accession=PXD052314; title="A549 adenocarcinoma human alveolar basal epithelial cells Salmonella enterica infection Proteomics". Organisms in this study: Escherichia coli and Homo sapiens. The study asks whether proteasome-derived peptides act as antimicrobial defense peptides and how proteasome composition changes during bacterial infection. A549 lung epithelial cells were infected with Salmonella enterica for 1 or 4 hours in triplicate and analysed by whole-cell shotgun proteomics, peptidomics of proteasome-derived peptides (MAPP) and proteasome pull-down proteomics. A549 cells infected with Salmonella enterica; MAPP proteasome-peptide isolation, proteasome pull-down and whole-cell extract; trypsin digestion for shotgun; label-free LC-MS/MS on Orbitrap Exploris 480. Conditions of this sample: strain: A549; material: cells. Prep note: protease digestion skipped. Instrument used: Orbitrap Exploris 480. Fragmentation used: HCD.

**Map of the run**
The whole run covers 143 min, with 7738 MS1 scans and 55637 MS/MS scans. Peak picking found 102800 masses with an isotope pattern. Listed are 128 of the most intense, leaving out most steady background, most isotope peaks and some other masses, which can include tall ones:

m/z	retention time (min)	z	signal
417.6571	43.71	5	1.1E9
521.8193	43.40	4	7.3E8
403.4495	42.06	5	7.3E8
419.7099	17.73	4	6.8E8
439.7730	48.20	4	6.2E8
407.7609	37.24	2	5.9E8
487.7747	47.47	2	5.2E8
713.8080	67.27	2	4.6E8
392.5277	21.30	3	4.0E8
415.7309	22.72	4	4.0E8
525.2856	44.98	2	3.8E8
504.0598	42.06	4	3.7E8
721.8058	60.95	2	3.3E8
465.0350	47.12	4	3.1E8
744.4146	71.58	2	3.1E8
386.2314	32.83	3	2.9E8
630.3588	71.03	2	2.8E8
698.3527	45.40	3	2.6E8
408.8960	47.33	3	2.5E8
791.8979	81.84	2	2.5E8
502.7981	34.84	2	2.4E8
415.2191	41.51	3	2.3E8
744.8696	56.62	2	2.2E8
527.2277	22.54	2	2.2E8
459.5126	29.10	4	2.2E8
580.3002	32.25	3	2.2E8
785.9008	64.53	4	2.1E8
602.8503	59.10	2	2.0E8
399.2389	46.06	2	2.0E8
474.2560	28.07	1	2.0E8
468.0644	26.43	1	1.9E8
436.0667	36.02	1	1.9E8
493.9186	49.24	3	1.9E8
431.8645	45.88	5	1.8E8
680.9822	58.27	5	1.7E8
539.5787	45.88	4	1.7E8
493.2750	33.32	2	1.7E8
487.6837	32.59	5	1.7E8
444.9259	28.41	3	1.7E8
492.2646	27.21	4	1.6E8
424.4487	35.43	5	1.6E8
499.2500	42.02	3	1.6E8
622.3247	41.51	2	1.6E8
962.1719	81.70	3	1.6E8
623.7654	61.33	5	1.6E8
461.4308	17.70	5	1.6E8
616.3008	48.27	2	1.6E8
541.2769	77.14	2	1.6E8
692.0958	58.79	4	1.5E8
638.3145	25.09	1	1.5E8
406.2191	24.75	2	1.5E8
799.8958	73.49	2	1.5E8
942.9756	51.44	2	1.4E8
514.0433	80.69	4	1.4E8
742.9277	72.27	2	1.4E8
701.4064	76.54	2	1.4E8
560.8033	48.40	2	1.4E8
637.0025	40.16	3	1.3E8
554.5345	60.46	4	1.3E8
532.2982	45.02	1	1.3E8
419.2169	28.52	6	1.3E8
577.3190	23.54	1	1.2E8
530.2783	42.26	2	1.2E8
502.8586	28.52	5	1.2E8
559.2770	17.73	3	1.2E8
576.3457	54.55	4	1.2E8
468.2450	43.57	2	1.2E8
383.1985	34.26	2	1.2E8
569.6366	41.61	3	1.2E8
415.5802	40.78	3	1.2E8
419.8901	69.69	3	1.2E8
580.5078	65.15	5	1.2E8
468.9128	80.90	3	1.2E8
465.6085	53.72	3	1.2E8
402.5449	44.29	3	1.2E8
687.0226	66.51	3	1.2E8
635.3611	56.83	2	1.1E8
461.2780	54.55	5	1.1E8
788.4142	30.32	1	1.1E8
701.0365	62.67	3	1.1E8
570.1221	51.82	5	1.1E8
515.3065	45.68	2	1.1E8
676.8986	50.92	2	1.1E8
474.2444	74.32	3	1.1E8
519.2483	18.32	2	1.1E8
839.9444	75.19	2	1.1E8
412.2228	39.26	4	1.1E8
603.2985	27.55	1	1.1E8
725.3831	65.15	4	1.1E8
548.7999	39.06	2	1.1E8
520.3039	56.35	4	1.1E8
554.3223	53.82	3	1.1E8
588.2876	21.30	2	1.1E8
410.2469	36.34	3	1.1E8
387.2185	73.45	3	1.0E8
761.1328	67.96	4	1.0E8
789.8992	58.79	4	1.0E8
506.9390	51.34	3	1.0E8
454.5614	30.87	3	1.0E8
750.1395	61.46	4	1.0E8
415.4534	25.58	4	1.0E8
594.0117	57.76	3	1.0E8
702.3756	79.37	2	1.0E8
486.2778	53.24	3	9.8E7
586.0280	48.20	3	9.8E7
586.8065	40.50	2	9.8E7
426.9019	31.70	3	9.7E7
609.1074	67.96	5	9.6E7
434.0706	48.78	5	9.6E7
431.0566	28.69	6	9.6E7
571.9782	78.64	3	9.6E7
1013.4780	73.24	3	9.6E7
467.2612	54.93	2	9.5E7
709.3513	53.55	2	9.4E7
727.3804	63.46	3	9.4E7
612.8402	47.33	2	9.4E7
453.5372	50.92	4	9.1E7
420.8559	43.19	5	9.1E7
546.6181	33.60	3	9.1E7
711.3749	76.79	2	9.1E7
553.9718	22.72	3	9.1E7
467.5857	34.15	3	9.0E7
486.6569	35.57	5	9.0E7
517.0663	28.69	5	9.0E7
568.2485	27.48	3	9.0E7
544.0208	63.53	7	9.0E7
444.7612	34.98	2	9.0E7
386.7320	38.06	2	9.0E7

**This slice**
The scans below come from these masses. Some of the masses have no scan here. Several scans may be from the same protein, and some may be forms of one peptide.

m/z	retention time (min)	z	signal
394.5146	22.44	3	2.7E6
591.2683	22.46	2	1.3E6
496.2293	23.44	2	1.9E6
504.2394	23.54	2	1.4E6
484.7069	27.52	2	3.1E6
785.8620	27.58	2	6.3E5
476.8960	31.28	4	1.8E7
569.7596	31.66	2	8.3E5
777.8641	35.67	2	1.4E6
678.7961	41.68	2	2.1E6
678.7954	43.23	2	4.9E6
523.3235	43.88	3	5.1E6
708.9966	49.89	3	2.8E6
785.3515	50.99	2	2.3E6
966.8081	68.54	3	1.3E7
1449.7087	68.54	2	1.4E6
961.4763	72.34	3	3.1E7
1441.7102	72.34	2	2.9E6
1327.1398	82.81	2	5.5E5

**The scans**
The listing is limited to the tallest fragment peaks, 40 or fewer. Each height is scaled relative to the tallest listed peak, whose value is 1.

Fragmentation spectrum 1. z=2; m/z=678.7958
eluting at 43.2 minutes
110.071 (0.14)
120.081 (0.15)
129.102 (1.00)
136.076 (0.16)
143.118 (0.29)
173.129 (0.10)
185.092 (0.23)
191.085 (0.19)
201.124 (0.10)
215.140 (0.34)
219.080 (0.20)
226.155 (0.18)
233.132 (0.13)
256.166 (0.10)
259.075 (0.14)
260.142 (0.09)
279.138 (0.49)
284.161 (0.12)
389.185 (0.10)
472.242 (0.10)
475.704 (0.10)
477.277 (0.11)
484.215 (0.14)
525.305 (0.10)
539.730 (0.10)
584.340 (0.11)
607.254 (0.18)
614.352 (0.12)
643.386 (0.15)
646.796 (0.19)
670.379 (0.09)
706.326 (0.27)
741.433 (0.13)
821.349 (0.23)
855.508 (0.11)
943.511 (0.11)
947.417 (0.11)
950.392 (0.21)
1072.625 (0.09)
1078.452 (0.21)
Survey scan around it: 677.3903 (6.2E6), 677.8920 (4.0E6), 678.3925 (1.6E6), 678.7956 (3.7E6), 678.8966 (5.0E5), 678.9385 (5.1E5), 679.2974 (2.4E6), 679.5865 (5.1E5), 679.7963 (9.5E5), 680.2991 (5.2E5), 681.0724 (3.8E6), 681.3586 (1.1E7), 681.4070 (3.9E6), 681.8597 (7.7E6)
Possible identities:
* MSMKEVDEQM(ox)L, 99%
Interpreted peaks:
a2	191.085
y2-CH4SO	215.140
b2	219.080
y2	279.138
y3-H2O	389.185
y4-CH4SO	472.242
b8²⁺	475.704
b9²⁺	539.730
b5	607.254
precursor-CH4SO²⁺	646.796
b6	706.326
b7	821.349
b8	950.392
b9	1078.452

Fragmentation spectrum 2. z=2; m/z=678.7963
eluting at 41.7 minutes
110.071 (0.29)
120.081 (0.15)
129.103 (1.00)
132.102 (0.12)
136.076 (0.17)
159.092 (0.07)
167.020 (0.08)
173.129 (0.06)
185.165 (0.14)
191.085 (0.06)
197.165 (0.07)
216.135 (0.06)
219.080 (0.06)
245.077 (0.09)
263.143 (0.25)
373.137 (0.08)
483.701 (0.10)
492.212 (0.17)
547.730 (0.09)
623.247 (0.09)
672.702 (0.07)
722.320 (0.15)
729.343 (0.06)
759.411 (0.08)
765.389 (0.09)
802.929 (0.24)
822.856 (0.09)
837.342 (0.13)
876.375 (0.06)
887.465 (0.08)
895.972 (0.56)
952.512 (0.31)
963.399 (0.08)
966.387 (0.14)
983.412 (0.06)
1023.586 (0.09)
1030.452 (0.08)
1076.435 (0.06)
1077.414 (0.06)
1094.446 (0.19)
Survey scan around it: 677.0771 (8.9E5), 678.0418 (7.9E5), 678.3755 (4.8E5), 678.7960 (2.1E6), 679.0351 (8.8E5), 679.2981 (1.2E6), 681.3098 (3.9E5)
Possible identities:
* MSM(ox)KEVDEQML, 95%
* M(ox)SMKEVDEQML, 5%
Interpreted peaks, assuming the first:
y1	132.102
a2	191.085
b2	219.080
y2	263.143
DEQ internal	373.137
b8²⁺	483.701
SM(ox)KE internal	492.212
b9²⁺	547.730
b5	623.247
b6	722.320
b7	837.342
b8	966.387
b9-CH4SO	1030.452
b9-H2O	1076.435
b9-NH3	1077.414
b9	1094.446

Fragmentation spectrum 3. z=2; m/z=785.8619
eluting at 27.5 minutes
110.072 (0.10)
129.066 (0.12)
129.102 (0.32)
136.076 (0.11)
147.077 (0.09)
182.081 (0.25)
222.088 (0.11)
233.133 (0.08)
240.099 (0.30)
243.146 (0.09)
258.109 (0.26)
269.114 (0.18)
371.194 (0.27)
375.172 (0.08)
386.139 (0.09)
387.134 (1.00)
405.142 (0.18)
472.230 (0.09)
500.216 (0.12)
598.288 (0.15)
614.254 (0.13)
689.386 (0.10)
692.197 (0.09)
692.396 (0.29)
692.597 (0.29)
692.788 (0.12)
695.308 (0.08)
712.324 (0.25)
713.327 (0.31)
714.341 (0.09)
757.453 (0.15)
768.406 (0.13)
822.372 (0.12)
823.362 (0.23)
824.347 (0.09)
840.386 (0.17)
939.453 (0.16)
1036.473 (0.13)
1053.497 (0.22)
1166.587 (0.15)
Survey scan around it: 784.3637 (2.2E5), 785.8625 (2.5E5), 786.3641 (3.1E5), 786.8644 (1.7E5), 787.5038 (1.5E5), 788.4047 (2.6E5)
Possible identities:
* EQM(ox)LNVQNKNSSY, 99%
Interpreted peaks:
Y immonium	136.076
y1	182.081
b2-H2O	240.099
NK internal	243.146
b2	258.109
y2	269.114
M(ox)LN internal	375.172
b3-H2O	387.134
b3	405.142
b4-H2O	500.216
y5	598.288
y6	712.324
b6-H2O	713.327
y7-H2O	822.372
y7-NH3	823.362
y7	840.386
y8	939.453
y9-NH3	1036.473
y9	1053.497
y10	1166.587

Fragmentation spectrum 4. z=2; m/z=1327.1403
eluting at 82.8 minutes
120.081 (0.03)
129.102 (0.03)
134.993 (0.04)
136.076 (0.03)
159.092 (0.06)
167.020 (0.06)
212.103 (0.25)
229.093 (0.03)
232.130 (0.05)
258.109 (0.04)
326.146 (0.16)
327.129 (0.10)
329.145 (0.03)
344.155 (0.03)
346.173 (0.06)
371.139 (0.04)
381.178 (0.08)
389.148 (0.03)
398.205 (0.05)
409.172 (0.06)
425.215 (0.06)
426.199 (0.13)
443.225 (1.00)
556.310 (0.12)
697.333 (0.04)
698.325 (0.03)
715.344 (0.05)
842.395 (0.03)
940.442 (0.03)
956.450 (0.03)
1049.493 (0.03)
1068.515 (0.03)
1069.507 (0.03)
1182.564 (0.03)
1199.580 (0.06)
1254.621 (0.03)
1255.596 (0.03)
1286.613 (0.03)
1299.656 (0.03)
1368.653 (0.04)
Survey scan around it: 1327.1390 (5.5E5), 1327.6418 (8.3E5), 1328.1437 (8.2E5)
Possible identities:
* EQMLNVQNKNSSYFVEWIPNNV, 99%
Interpreted peaks:
F immonium	120.081
Y immonium	136.076
W immonium	159.092
PN internal	212.103
NN internal	229.093
y2	232.130
b2	258.109
PNN internal	326.146
y3-NH3	329.145
y3	346.173
b3-H2O	371.139
b3	389.148
y4-H2O	425.215
y4-NH3	426.199
y4	443.225
y5	556.310
b6-H2O	697.333
b6-NH3	698.325
b6	715.344
b14²⁺	842.395
b16²⁺	956.450
b17²⁺	1049.493
b9-NH3	1068.515
b10-NH3	1182.564
b10	1199.580
b11	1286.613

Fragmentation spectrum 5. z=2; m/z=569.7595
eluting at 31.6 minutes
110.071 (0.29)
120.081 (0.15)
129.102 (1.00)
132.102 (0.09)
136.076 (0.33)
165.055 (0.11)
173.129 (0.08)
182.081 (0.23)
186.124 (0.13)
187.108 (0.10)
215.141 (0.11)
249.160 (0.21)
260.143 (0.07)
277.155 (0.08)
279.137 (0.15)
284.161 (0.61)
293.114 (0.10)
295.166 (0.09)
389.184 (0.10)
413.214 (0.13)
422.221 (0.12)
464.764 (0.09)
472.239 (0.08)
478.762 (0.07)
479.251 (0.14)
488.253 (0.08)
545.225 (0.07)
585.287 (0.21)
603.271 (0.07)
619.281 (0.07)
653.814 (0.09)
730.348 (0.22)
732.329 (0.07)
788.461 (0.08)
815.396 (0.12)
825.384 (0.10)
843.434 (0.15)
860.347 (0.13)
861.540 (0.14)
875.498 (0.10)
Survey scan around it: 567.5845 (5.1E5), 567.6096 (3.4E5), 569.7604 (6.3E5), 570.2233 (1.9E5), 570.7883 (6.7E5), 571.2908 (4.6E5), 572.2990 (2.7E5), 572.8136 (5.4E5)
Compared with scan 1, the neutral mass is about 218.07 Da lighter. The peaks in common include that scan's y2. Shifted by that mass: that scan's b5 to 389.184 (b3 here), b6 to 488.253 (b4 here), b8 to 732.329 (b6 here).
Possible identities:
* MKEVDEQM(ox)L, 90%
Interpreted peaks:
y1	132.102
y2-CH4SO	215.141
b2	260.143
y2	279.137
b3	389.184
y4-CH4SO	472.239
b4	488.253
b6	732.329

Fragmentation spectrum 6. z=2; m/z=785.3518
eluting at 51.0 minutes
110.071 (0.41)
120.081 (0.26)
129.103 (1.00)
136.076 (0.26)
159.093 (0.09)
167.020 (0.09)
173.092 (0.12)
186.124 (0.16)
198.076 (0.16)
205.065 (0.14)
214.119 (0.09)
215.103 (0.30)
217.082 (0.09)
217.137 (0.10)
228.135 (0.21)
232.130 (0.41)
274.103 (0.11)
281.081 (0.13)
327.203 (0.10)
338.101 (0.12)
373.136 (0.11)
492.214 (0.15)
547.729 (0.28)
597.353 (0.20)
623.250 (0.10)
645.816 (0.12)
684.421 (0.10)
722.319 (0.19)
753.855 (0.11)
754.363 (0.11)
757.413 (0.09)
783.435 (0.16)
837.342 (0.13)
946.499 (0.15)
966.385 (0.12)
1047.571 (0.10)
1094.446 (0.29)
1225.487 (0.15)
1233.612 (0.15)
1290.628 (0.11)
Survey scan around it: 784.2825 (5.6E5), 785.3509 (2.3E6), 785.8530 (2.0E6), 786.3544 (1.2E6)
Relative to scan 2, the neutral mass is about 213.11 Da heavier. The peaks in common include scan 2's b5, b6, b7, b8, b9 and b9²⁺.
Possible identities:
* MSM(ox)KEVDEQMLNV, 60%
* M(ox)SMKEVDEQMLNV, 35%
Interpreted peaks, assuming the first:
y2-H2O	214.119
y2-NH3	215.103
y2	232.130
y3-H2O	327.203
DEQ internal	373.136
SM(ox)KE internal	492.214
b9²⁺	547.729
b5	623.250
b6	722.319
b7	837.342
b8	966.385
b9	1094.446
b10	1225.487

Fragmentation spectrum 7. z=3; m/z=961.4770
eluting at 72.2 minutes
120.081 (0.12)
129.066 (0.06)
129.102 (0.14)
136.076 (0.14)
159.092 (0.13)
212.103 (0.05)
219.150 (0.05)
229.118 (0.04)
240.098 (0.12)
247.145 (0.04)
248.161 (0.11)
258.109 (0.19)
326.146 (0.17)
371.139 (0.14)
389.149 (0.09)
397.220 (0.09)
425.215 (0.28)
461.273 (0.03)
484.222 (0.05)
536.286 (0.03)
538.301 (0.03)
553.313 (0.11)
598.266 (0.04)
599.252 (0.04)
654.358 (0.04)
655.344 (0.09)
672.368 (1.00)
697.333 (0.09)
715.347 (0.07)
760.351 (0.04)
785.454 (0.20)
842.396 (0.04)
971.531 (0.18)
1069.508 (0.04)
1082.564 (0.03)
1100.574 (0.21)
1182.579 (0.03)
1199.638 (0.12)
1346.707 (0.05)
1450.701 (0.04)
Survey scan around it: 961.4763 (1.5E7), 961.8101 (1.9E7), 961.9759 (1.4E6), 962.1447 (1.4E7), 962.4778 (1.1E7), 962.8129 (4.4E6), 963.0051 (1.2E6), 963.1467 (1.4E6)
Relative to scan 4, the neutral mass is about 229.14 Da heavier. Shared peaks include that scan's b2, b3, b6 and b14²⁺. Shifted by that mass: scan 4's y2 to 461.273 (y4 here), y4 to 672.368 (y6 here), y5 to 785.454 (y7 here).
Possible identities:
* EQMLNVQNKNSSYFVEWIPNNVKT, 90%
Interpreted peaks:
F immonium	120.081
Y immonium	136.076
W immonium	159.092
PN internal	212.103
FV-CO internal	219.150
VE internal	229.118
b2-H2O	240.098
FV internal	247.145
y2	248.161
b2	258.109
PNN internal	326.146
b3-H2O	371.139
b3	389.149
PNNV internal	425.215
y4	461.273
b4-H2O	484.222
PNNVK internal	553.313
b5-H2O	598.266
b5-NH3	599.252
y6-H2O	654.358
y6-NH3	655.344
y6	672.368
b6-H2O	697.333
b6	715.347
b13-NH3²⁺	760.351
y7	785.454
b14²⁺	842.396
y8	971.531
y9-H2O	1082.564
y9	1100.574
y10	1199.638
y11	1346.707

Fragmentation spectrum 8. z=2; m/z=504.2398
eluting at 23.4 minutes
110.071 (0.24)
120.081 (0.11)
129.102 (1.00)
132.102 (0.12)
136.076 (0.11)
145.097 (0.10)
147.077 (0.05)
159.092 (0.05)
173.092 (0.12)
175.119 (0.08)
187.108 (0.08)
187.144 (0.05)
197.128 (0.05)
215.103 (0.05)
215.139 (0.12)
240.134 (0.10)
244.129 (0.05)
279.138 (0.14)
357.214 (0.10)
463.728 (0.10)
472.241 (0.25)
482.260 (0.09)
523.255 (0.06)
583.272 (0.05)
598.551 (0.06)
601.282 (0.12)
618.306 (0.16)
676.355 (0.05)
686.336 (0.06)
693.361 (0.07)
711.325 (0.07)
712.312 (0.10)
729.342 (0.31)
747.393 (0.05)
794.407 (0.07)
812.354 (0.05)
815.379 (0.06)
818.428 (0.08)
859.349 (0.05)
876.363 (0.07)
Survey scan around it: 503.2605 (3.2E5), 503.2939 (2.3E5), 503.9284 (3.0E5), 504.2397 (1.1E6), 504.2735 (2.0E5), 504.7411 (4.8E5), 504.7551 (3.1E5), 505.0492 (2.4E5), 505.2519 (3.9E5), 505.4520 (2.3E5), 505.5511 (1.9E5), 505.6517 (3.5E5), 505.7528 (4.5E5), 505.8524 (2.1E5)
Compared with scan 5, this peptide measures about 131.04 Da lighter. The peaks in common include scan 5's y1 and y2. Moved by the same mass: scan 5's b4 to 357.214 (b3 here), b6 to 601.282 (b5 here).
Possible identities:
* KEVDEQM(ox)L, 99%
Interpreted peaks:
y1	132.102
y2-CH4SO	215.139
b2-H2O	240.134
y2	279.138
b3	357.214
b4	472.241
b5-H2O	583.272
b5	601.282
y6-CH4SO	686.336
b6-H2O	711.325
b6-NH3	712.312
b6	729.342
y7-CH4SO	815.379
b7-NH3	859.349

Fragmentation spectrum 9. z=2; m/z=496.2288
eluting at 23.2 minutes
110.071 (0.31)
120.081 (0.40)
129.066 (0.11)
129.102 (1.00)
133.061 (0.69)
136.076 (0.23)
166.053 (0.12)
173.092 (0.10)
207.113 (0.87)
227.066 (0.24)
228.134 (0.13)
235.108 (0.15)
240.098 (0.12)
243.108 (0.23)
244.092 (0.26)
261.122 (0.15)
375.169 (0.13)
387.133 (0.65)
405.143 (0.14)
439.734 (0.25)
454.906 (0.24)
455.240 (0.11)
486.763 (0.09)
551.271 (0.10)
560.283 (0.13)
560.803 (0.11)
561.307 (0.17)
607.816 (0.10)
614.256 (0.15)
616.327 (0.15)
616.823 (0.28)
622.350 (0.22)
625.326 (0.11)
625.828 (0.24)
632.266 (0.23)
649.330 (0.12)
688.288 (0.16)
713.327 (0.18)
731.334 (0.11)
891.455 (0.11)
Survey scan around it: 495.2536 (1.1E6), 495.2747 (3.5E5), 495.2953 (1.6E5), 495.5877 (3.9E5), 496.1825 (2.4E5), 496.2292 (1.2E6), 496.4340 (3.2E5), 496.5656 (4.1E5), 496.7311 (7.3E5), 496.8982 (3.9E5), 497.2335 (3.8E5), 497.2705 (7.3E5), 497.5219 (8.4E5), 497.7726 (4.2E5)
Relative to scan 3, this peptide measures about 579.27 Da lighter. Shared peaks include scan 3's b3. Shifted by that mass: that scan's y6 to 133.061 (y1 here), y7 to 261.122 (y2 here).
Possible identities:
* EQM(ox)LNVQN, 90%
Interpreted peaks:
y1	133.061
b2-H2O	240.098
y2-H2O	243.108
y2-NH3	244.092
y2	261.122
M(ox)LN internal	375.169
b3-H2O	387.133
b3	405.143
b5-H2O	614.256
b5	632.266
b6-H2O	713.327
b6	731.334

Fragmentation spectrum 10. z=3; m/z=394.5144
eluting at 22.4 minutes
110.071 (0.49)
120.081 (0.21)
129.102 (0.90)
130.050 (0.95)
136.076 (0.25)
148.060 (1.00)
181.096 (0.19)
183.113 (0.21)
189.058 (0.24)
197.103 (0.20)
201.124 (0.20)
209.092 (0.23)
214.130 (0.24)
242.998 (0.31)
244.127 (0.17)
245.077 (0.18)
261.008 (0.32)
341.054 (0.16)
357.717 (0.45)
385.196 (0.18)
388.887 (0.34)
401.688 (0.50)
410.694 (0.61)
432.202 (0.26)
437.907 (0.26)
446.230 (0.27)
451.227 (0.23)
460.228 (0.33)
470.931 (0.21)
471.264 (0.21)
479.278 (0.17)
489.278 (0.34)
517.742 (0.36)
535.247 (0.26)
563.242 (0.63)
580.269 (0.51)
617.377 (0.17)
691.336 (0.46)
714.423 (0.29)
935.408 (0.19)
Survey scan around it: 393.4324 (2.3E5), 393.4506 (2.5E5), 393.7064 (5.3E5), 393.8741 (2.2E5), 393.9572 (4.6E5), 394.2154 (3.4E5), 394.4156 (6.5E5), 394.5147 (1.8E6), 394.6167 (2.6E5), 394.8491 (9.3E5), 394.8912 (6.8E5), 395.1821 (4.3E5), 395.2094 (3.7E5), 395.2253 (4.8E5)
Possible identities:
* GRMSMKEVDE, 99%
Interpreted peaks:
y1-H2O	130.050
y1	148.060
b2-NH3	197.103
b2	214.130
y2-H2O	245.077
b7-H2O²⁺	401.688
b7²⁺	410.694
b4	432.202
b8-H2O²⁺	451.227
b8²⁺	460.228
b9²⁺	517.742
a5	535.247
b5	563.242
b6	691.336

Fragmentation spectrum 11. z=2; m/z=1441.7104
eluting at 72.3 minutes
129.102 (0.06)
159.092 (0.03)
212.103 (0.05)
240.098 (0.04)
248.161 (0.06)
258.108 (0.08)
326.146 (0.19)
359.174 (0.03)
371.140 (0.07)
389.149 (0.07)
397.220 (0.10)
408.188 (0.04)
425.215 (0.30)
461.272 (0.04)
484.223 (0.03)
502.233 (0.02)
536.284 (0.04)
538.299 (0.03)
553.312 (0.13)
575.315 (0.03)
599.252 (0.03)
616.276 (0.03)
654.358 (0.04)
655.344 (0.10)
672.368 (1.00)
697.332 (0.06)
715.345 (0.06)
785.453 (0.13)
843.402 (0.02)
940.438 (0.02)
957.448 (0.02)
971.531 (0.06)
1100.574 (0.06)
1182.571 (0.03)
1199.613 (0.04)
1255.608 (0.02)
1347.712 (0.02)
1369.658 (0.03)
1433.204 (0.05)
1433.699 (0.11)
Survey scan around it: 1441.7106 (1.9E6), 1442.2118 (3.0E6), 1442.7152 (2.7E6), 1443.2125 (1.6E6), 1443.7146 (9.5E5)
The same neutral mass as scan 7, in a different charge state and at about the same time. Shared peaks include scan 7's b3, b6, y2, y4, y6, y7, y8 and y9.
Possible identities:
* EQMLNVQNKNSSYFVEWIPNNVKT, 99%
Interpreted peaks:
W immonium	159.092
PN internal	212.103
b2-H2O	240.098
y2	248.161
b2	258.108
PNN internal	326.146
MLN internal	359.174
b3-H2O	371.140
b3	389.149
PNNV internal	425.215
y4	461.272
b4-H2O	484.223
b4	502.233
PNNVK internal	553.312
y5	575.315
b5-NH3	599.252
b5	616.276
y6-H2O	654.358
y6-NH3	655.344
y6	672.368
b6-H2O	697.332
b6	715.345
y7	785.453
b7	843.402
b8	957.448
y8	971.531
y9	1100.574
precursor-NH3²⁺	1433.204
precursor-NH3²⁺ isotope	1433.699

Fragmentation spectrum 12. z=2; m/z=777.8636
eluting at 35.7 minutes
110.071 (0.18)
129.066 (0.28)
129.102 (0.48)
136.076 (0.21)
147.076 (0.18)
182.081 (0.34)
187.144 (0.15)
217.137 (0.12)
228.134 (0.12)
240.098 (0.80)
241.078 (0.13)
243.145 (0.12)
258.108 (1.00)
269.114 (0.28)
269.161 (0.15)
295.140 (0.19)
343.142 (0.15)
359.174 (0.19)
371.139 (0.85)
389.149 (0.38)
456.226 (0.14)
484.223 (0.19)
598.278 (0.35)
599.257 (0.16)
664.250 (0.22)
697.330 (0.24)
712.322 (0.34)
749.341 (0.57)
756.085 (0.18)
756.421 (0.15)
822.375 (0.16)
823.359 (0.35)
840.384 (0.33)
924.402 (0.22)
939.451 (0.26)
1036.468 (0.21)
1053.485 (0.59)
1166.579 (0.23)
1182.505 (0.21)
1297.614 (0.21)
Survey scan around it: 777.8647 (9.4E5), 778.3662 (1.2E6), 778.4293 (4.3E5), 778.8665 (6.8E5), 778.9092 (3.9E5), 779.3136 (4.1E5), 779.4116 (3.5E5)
Against scan 3, this peptide measures about 16.00 Da lighter. Recurring here: scan 3's y1, y2, y5, y6, y7, y8, y9 and y10. Shifted by that mass: scan 3's b3 to 389.149.
Possible identities:
* EQMLNVQNKNSSY, 99%
Interpreted peaks:
Y immonium	136.076
y1	182.081
LN internal	228.134
b2-H2O	240.098
b2-NH3	241.078
NK internal	243.145
b2	258.108
y2	269.114
MLN internal	359.174
b3-H2O	371.139
b3	389.149
b4-H2O	484.223
y5	598.278
b6-H2O	697.330
y6	712.322
y7-H2O	822.375
y7-NH3	823.359
y7	840.384
y8	939.451
y9-NH3	1036.468
y9	1053.485
y10	1166.579
y11	1297.614

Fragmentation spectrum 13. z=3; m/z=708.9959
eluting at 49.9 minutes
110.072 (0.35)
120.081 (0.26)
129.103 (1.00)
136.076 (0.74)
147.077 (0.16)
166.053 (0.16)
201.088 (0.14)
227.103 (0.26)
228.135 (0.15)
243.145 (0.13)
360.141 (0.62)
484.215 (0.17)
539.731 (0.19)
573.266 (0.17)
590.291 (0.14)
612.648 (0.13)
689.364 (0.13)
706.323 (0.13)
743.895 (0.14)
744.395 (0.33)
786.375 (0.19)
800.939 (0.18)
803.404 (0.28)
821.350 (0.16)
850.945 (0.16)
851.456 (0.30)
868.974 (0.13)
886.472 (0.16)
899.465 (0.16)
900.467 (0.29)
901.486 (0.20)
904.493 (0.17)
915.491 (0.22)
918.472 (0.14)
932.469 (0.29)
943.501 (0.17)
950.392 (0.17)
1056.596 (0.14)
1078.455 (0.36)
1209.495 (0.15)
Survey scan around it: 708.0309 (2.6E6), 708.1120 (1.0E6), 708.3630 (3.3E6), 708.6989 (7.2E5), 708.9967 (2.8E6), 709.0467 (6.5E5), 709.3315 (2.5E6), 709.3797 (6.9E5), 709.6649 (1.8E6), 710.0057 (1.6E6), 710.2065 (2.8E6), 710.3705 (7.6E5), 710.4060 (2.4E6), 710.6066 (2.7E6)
Against scan 1, this peptide measures about 768.39 Da heavier. Recurring here: scan 1's b6, b7, b8, b9 and b9²⁺.
Possible identities:
* MSMKEVDEQMLNVQNKNS, 90%
Interpreted peaks:
b9²⁺	539.731
y5-NH3	573.266
y5	590.291
y6	689.364
b6	706.323
y7-NH3	786.375
y7	803.404
b7	821.350
y8-NH3	899.465
b8	950.392
b9	1078.455
b10	1209.495

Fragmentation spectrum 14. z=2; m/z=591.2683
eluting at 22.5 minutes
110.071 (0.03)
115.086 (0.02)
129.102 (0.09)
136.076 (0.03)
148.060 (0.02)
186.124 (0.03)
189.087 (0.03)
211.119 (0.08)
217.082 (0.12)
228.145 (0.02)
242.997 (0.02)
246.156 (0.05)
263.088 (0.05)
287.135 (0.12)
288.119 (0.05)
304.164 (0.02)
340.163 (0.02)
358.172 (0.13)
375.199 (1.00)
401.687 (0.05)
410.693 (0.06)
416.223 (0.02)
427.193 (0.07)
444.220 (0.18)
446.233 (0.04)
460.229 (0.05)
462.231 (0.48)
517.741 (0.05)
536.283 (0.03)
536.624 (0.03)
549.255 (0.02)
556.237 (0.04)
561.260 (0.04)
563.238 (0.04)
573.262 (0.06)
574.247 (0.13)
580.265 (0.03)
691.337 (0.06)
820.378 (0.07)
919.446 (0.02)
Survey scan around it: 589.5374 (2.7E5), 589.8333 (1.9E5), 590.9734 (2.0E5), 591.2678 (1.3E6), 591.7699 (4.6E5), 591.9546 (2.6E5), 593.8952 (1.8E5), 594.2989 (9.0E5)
The same neutral mass as scan 10, in a different charge state and at about the same time. Recurring here: scan 10's b5, b6, b7²⁺, b8²⁺, b9²⁺ and y1.
Possible identities:
* GRMSMKEVDE, 90%
Interpreted peaks:
y1	148.060
y2	263.088
b7-H2O²⁺	401.687
b7²⁺	410.693
b8²⁺	460.229
b9²⁺	517.741
b5	563.238
b6	691.337
b7	820.378
b8	919.446

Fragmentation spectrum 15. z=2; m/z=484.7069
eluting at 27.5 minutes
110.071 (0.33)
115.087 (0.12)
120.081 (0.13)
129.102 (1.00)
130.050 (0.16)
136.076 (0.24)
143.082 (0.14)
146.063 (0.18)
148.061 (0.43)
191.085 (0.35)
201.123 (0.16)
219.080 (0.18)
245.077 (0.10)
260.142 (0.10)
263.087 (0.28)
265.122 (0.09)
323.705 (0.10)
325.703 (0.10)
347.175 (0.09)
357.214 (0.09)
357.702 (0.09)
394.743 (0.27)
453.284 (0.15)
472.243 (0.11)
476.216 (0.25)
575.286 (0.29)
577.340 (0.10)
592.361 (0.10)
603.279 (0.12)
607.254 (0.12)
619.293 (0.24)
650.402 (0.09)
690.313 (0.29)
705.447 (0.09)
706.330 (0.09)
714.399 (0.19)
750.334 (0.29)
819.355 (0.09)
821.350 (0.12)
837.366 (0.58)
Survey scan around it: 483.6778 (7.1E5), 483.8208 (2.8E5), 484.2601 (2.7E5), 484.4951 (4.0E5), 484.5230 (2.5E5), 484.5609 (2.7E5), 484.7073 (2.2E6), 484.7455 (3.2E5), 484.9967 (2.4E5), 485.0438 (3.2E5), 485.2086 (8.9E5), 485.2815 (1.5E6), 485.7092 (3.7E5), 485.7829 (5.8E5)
Relative to scan 14, the neutral mass is about 213.12 Da lighter. Recurring here: that scan's y1 and y2. Shifted by that mass: that scan's b7 to 607.254 (b5 here), b8 to 706.330 (b6 here).
Possible identities:
* MSMKEVDE, 99%
Interpreted peaks:
y1-H2O	130.050
y1	148.061
a2	191.085
b2	219.080
y2-H2O	245.077
y2	263.087
SMK internal	347.175
KEV internal	357.214
KEVD internal	472.243
SMKE internal	476.216
b5	607.254
y5	619.293
b6	706.330
y6	750.334
y7-H2O	819.355
b7	821.350
y7	837.366

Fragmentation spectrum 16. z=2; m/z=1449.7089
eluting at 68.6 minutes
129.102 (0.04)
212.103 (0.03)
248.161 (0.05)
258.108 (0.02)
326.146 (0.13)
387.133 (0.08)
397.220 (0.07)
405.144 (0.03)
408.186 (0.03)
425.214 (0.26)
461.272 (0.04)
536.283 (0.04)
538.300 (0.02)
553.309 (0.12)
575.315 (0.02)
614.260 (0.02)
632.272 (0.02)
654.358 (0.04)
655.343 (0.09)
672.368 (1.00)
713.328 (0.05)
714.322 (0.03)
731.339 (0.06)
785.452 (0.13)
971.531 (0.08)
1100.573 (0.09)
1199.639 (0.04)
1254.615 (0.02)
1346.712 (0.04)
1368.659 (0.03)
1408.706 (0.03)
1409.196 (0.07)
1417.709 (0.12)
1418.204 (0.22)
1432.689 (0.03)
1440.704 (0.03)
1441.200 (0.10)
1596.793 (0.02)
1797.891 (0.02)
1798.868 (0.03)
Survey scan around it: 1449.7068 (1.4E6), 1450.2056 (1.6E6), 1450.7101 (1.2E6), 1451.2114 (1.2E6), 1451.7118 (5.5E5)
Relative to scan 7, the neutral mass is about 15.99 Da heavier. Shared peaks include scan 7's y2, y4, y6, y7, y8, y9, y10 and y11. Moved by the same mass: scan 7's b3 to 405.144, b6 to 731.339.
Possible identities:
* EQM(ox)LNVQNKNSSYFVEWIPNNVKT, 99%
Interpreted peaks:
PN internal	212.103
y2	248.161
b2	258.108
PNN internal	326.146
b3-H2O	387.133
b3	405.144
PNNV internal	425.214
y4	461.272
PNNVK internal	553.309
y5	575.315
b5-H2O	614.260
b5	632.272
y6-H2O	654.358
y6-NH3	655.343
y6	672.368
b6-H2O	713.328
b6	731.339
y7	785.452
y8	971.531
y9	1100.573
y10	1199.639
y11	1346.712
precursor-CH4SO²⁺	1417.709
precursor-CH4SO²⁺ isotope	1418.204
precursor-H2O²⁺	1440.704
precursor-NH3²⁺	1441.200
y13	1596.793
y15	1797.891

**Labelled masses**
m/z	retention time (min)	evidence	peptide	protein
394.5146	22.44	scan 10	GRMSMKEVDE	TUBB (or a close relative)
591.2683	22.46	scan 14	GRMSMKEVDE	TUBB (or a close relative)
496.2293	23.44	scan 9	EQM(ox)LNVQN	TUBB (or a close relative)
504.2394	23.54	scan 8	KEVDEQM(ox)L	TUBB (or a close relative)
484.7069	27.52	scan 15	MSMKEVDE	TUBB (or a close relative)
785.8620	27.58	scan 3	EQM(ox)LNVQNKNSSY	TUBB (or a close relative)
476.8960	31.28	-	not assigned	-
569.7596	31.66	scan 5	MKEVDEQM(ox)L	TUBB (or a close relative)
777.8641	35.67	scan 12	EQMLNVQNKNSSY	TUBB (or a close relative)
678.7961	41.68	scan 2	MSM(ox)KEVDEQML (site uncertain)	TUBB (or a close relative)
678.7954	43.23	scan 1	MSMKEVDEQM(ox)L	TUBB (or a close relative)
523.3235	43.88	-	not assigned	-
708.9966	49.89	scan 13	MSMKEVDEQMLNVQNKNS	TUBB (or a close relative)
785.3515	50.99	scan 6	MSM(ox)KEVDEQMLNV (site uncertain)	TUBB (or a close relative)
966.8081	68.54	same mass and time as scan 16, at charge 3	EQM(ox)LNVQNKNSSYFVEWIPNNVKT	TUBB (or a close relative)
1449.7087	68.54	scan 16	EQM(ox)LNVQNKNSSYFVEWIPNNVKT	TUBB (or a close relative)
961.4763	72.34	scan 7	EQMLNVQNKNSSYFVEWIPNNVKT	TUBB (or a close relative)
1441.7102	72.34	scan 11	EQMLNVQNKNSSYFVEWIPNNVKT	TUBB (or a close relative)
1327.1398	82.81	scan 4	EQMLNVQNKNSSYFVEWIPNNV	TUBB (or a close relative)

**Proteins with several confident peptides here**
- Scans 1, 2, 3, 4, 5, 6, 7, 8, 9, 10, 11, 12, 13, 14, 15 and 16: 11 peptides of Tubulin beta chain (TUBB, P07437). These scans cover residues 319-351 of its 444 residues. Each could also come from a close relative.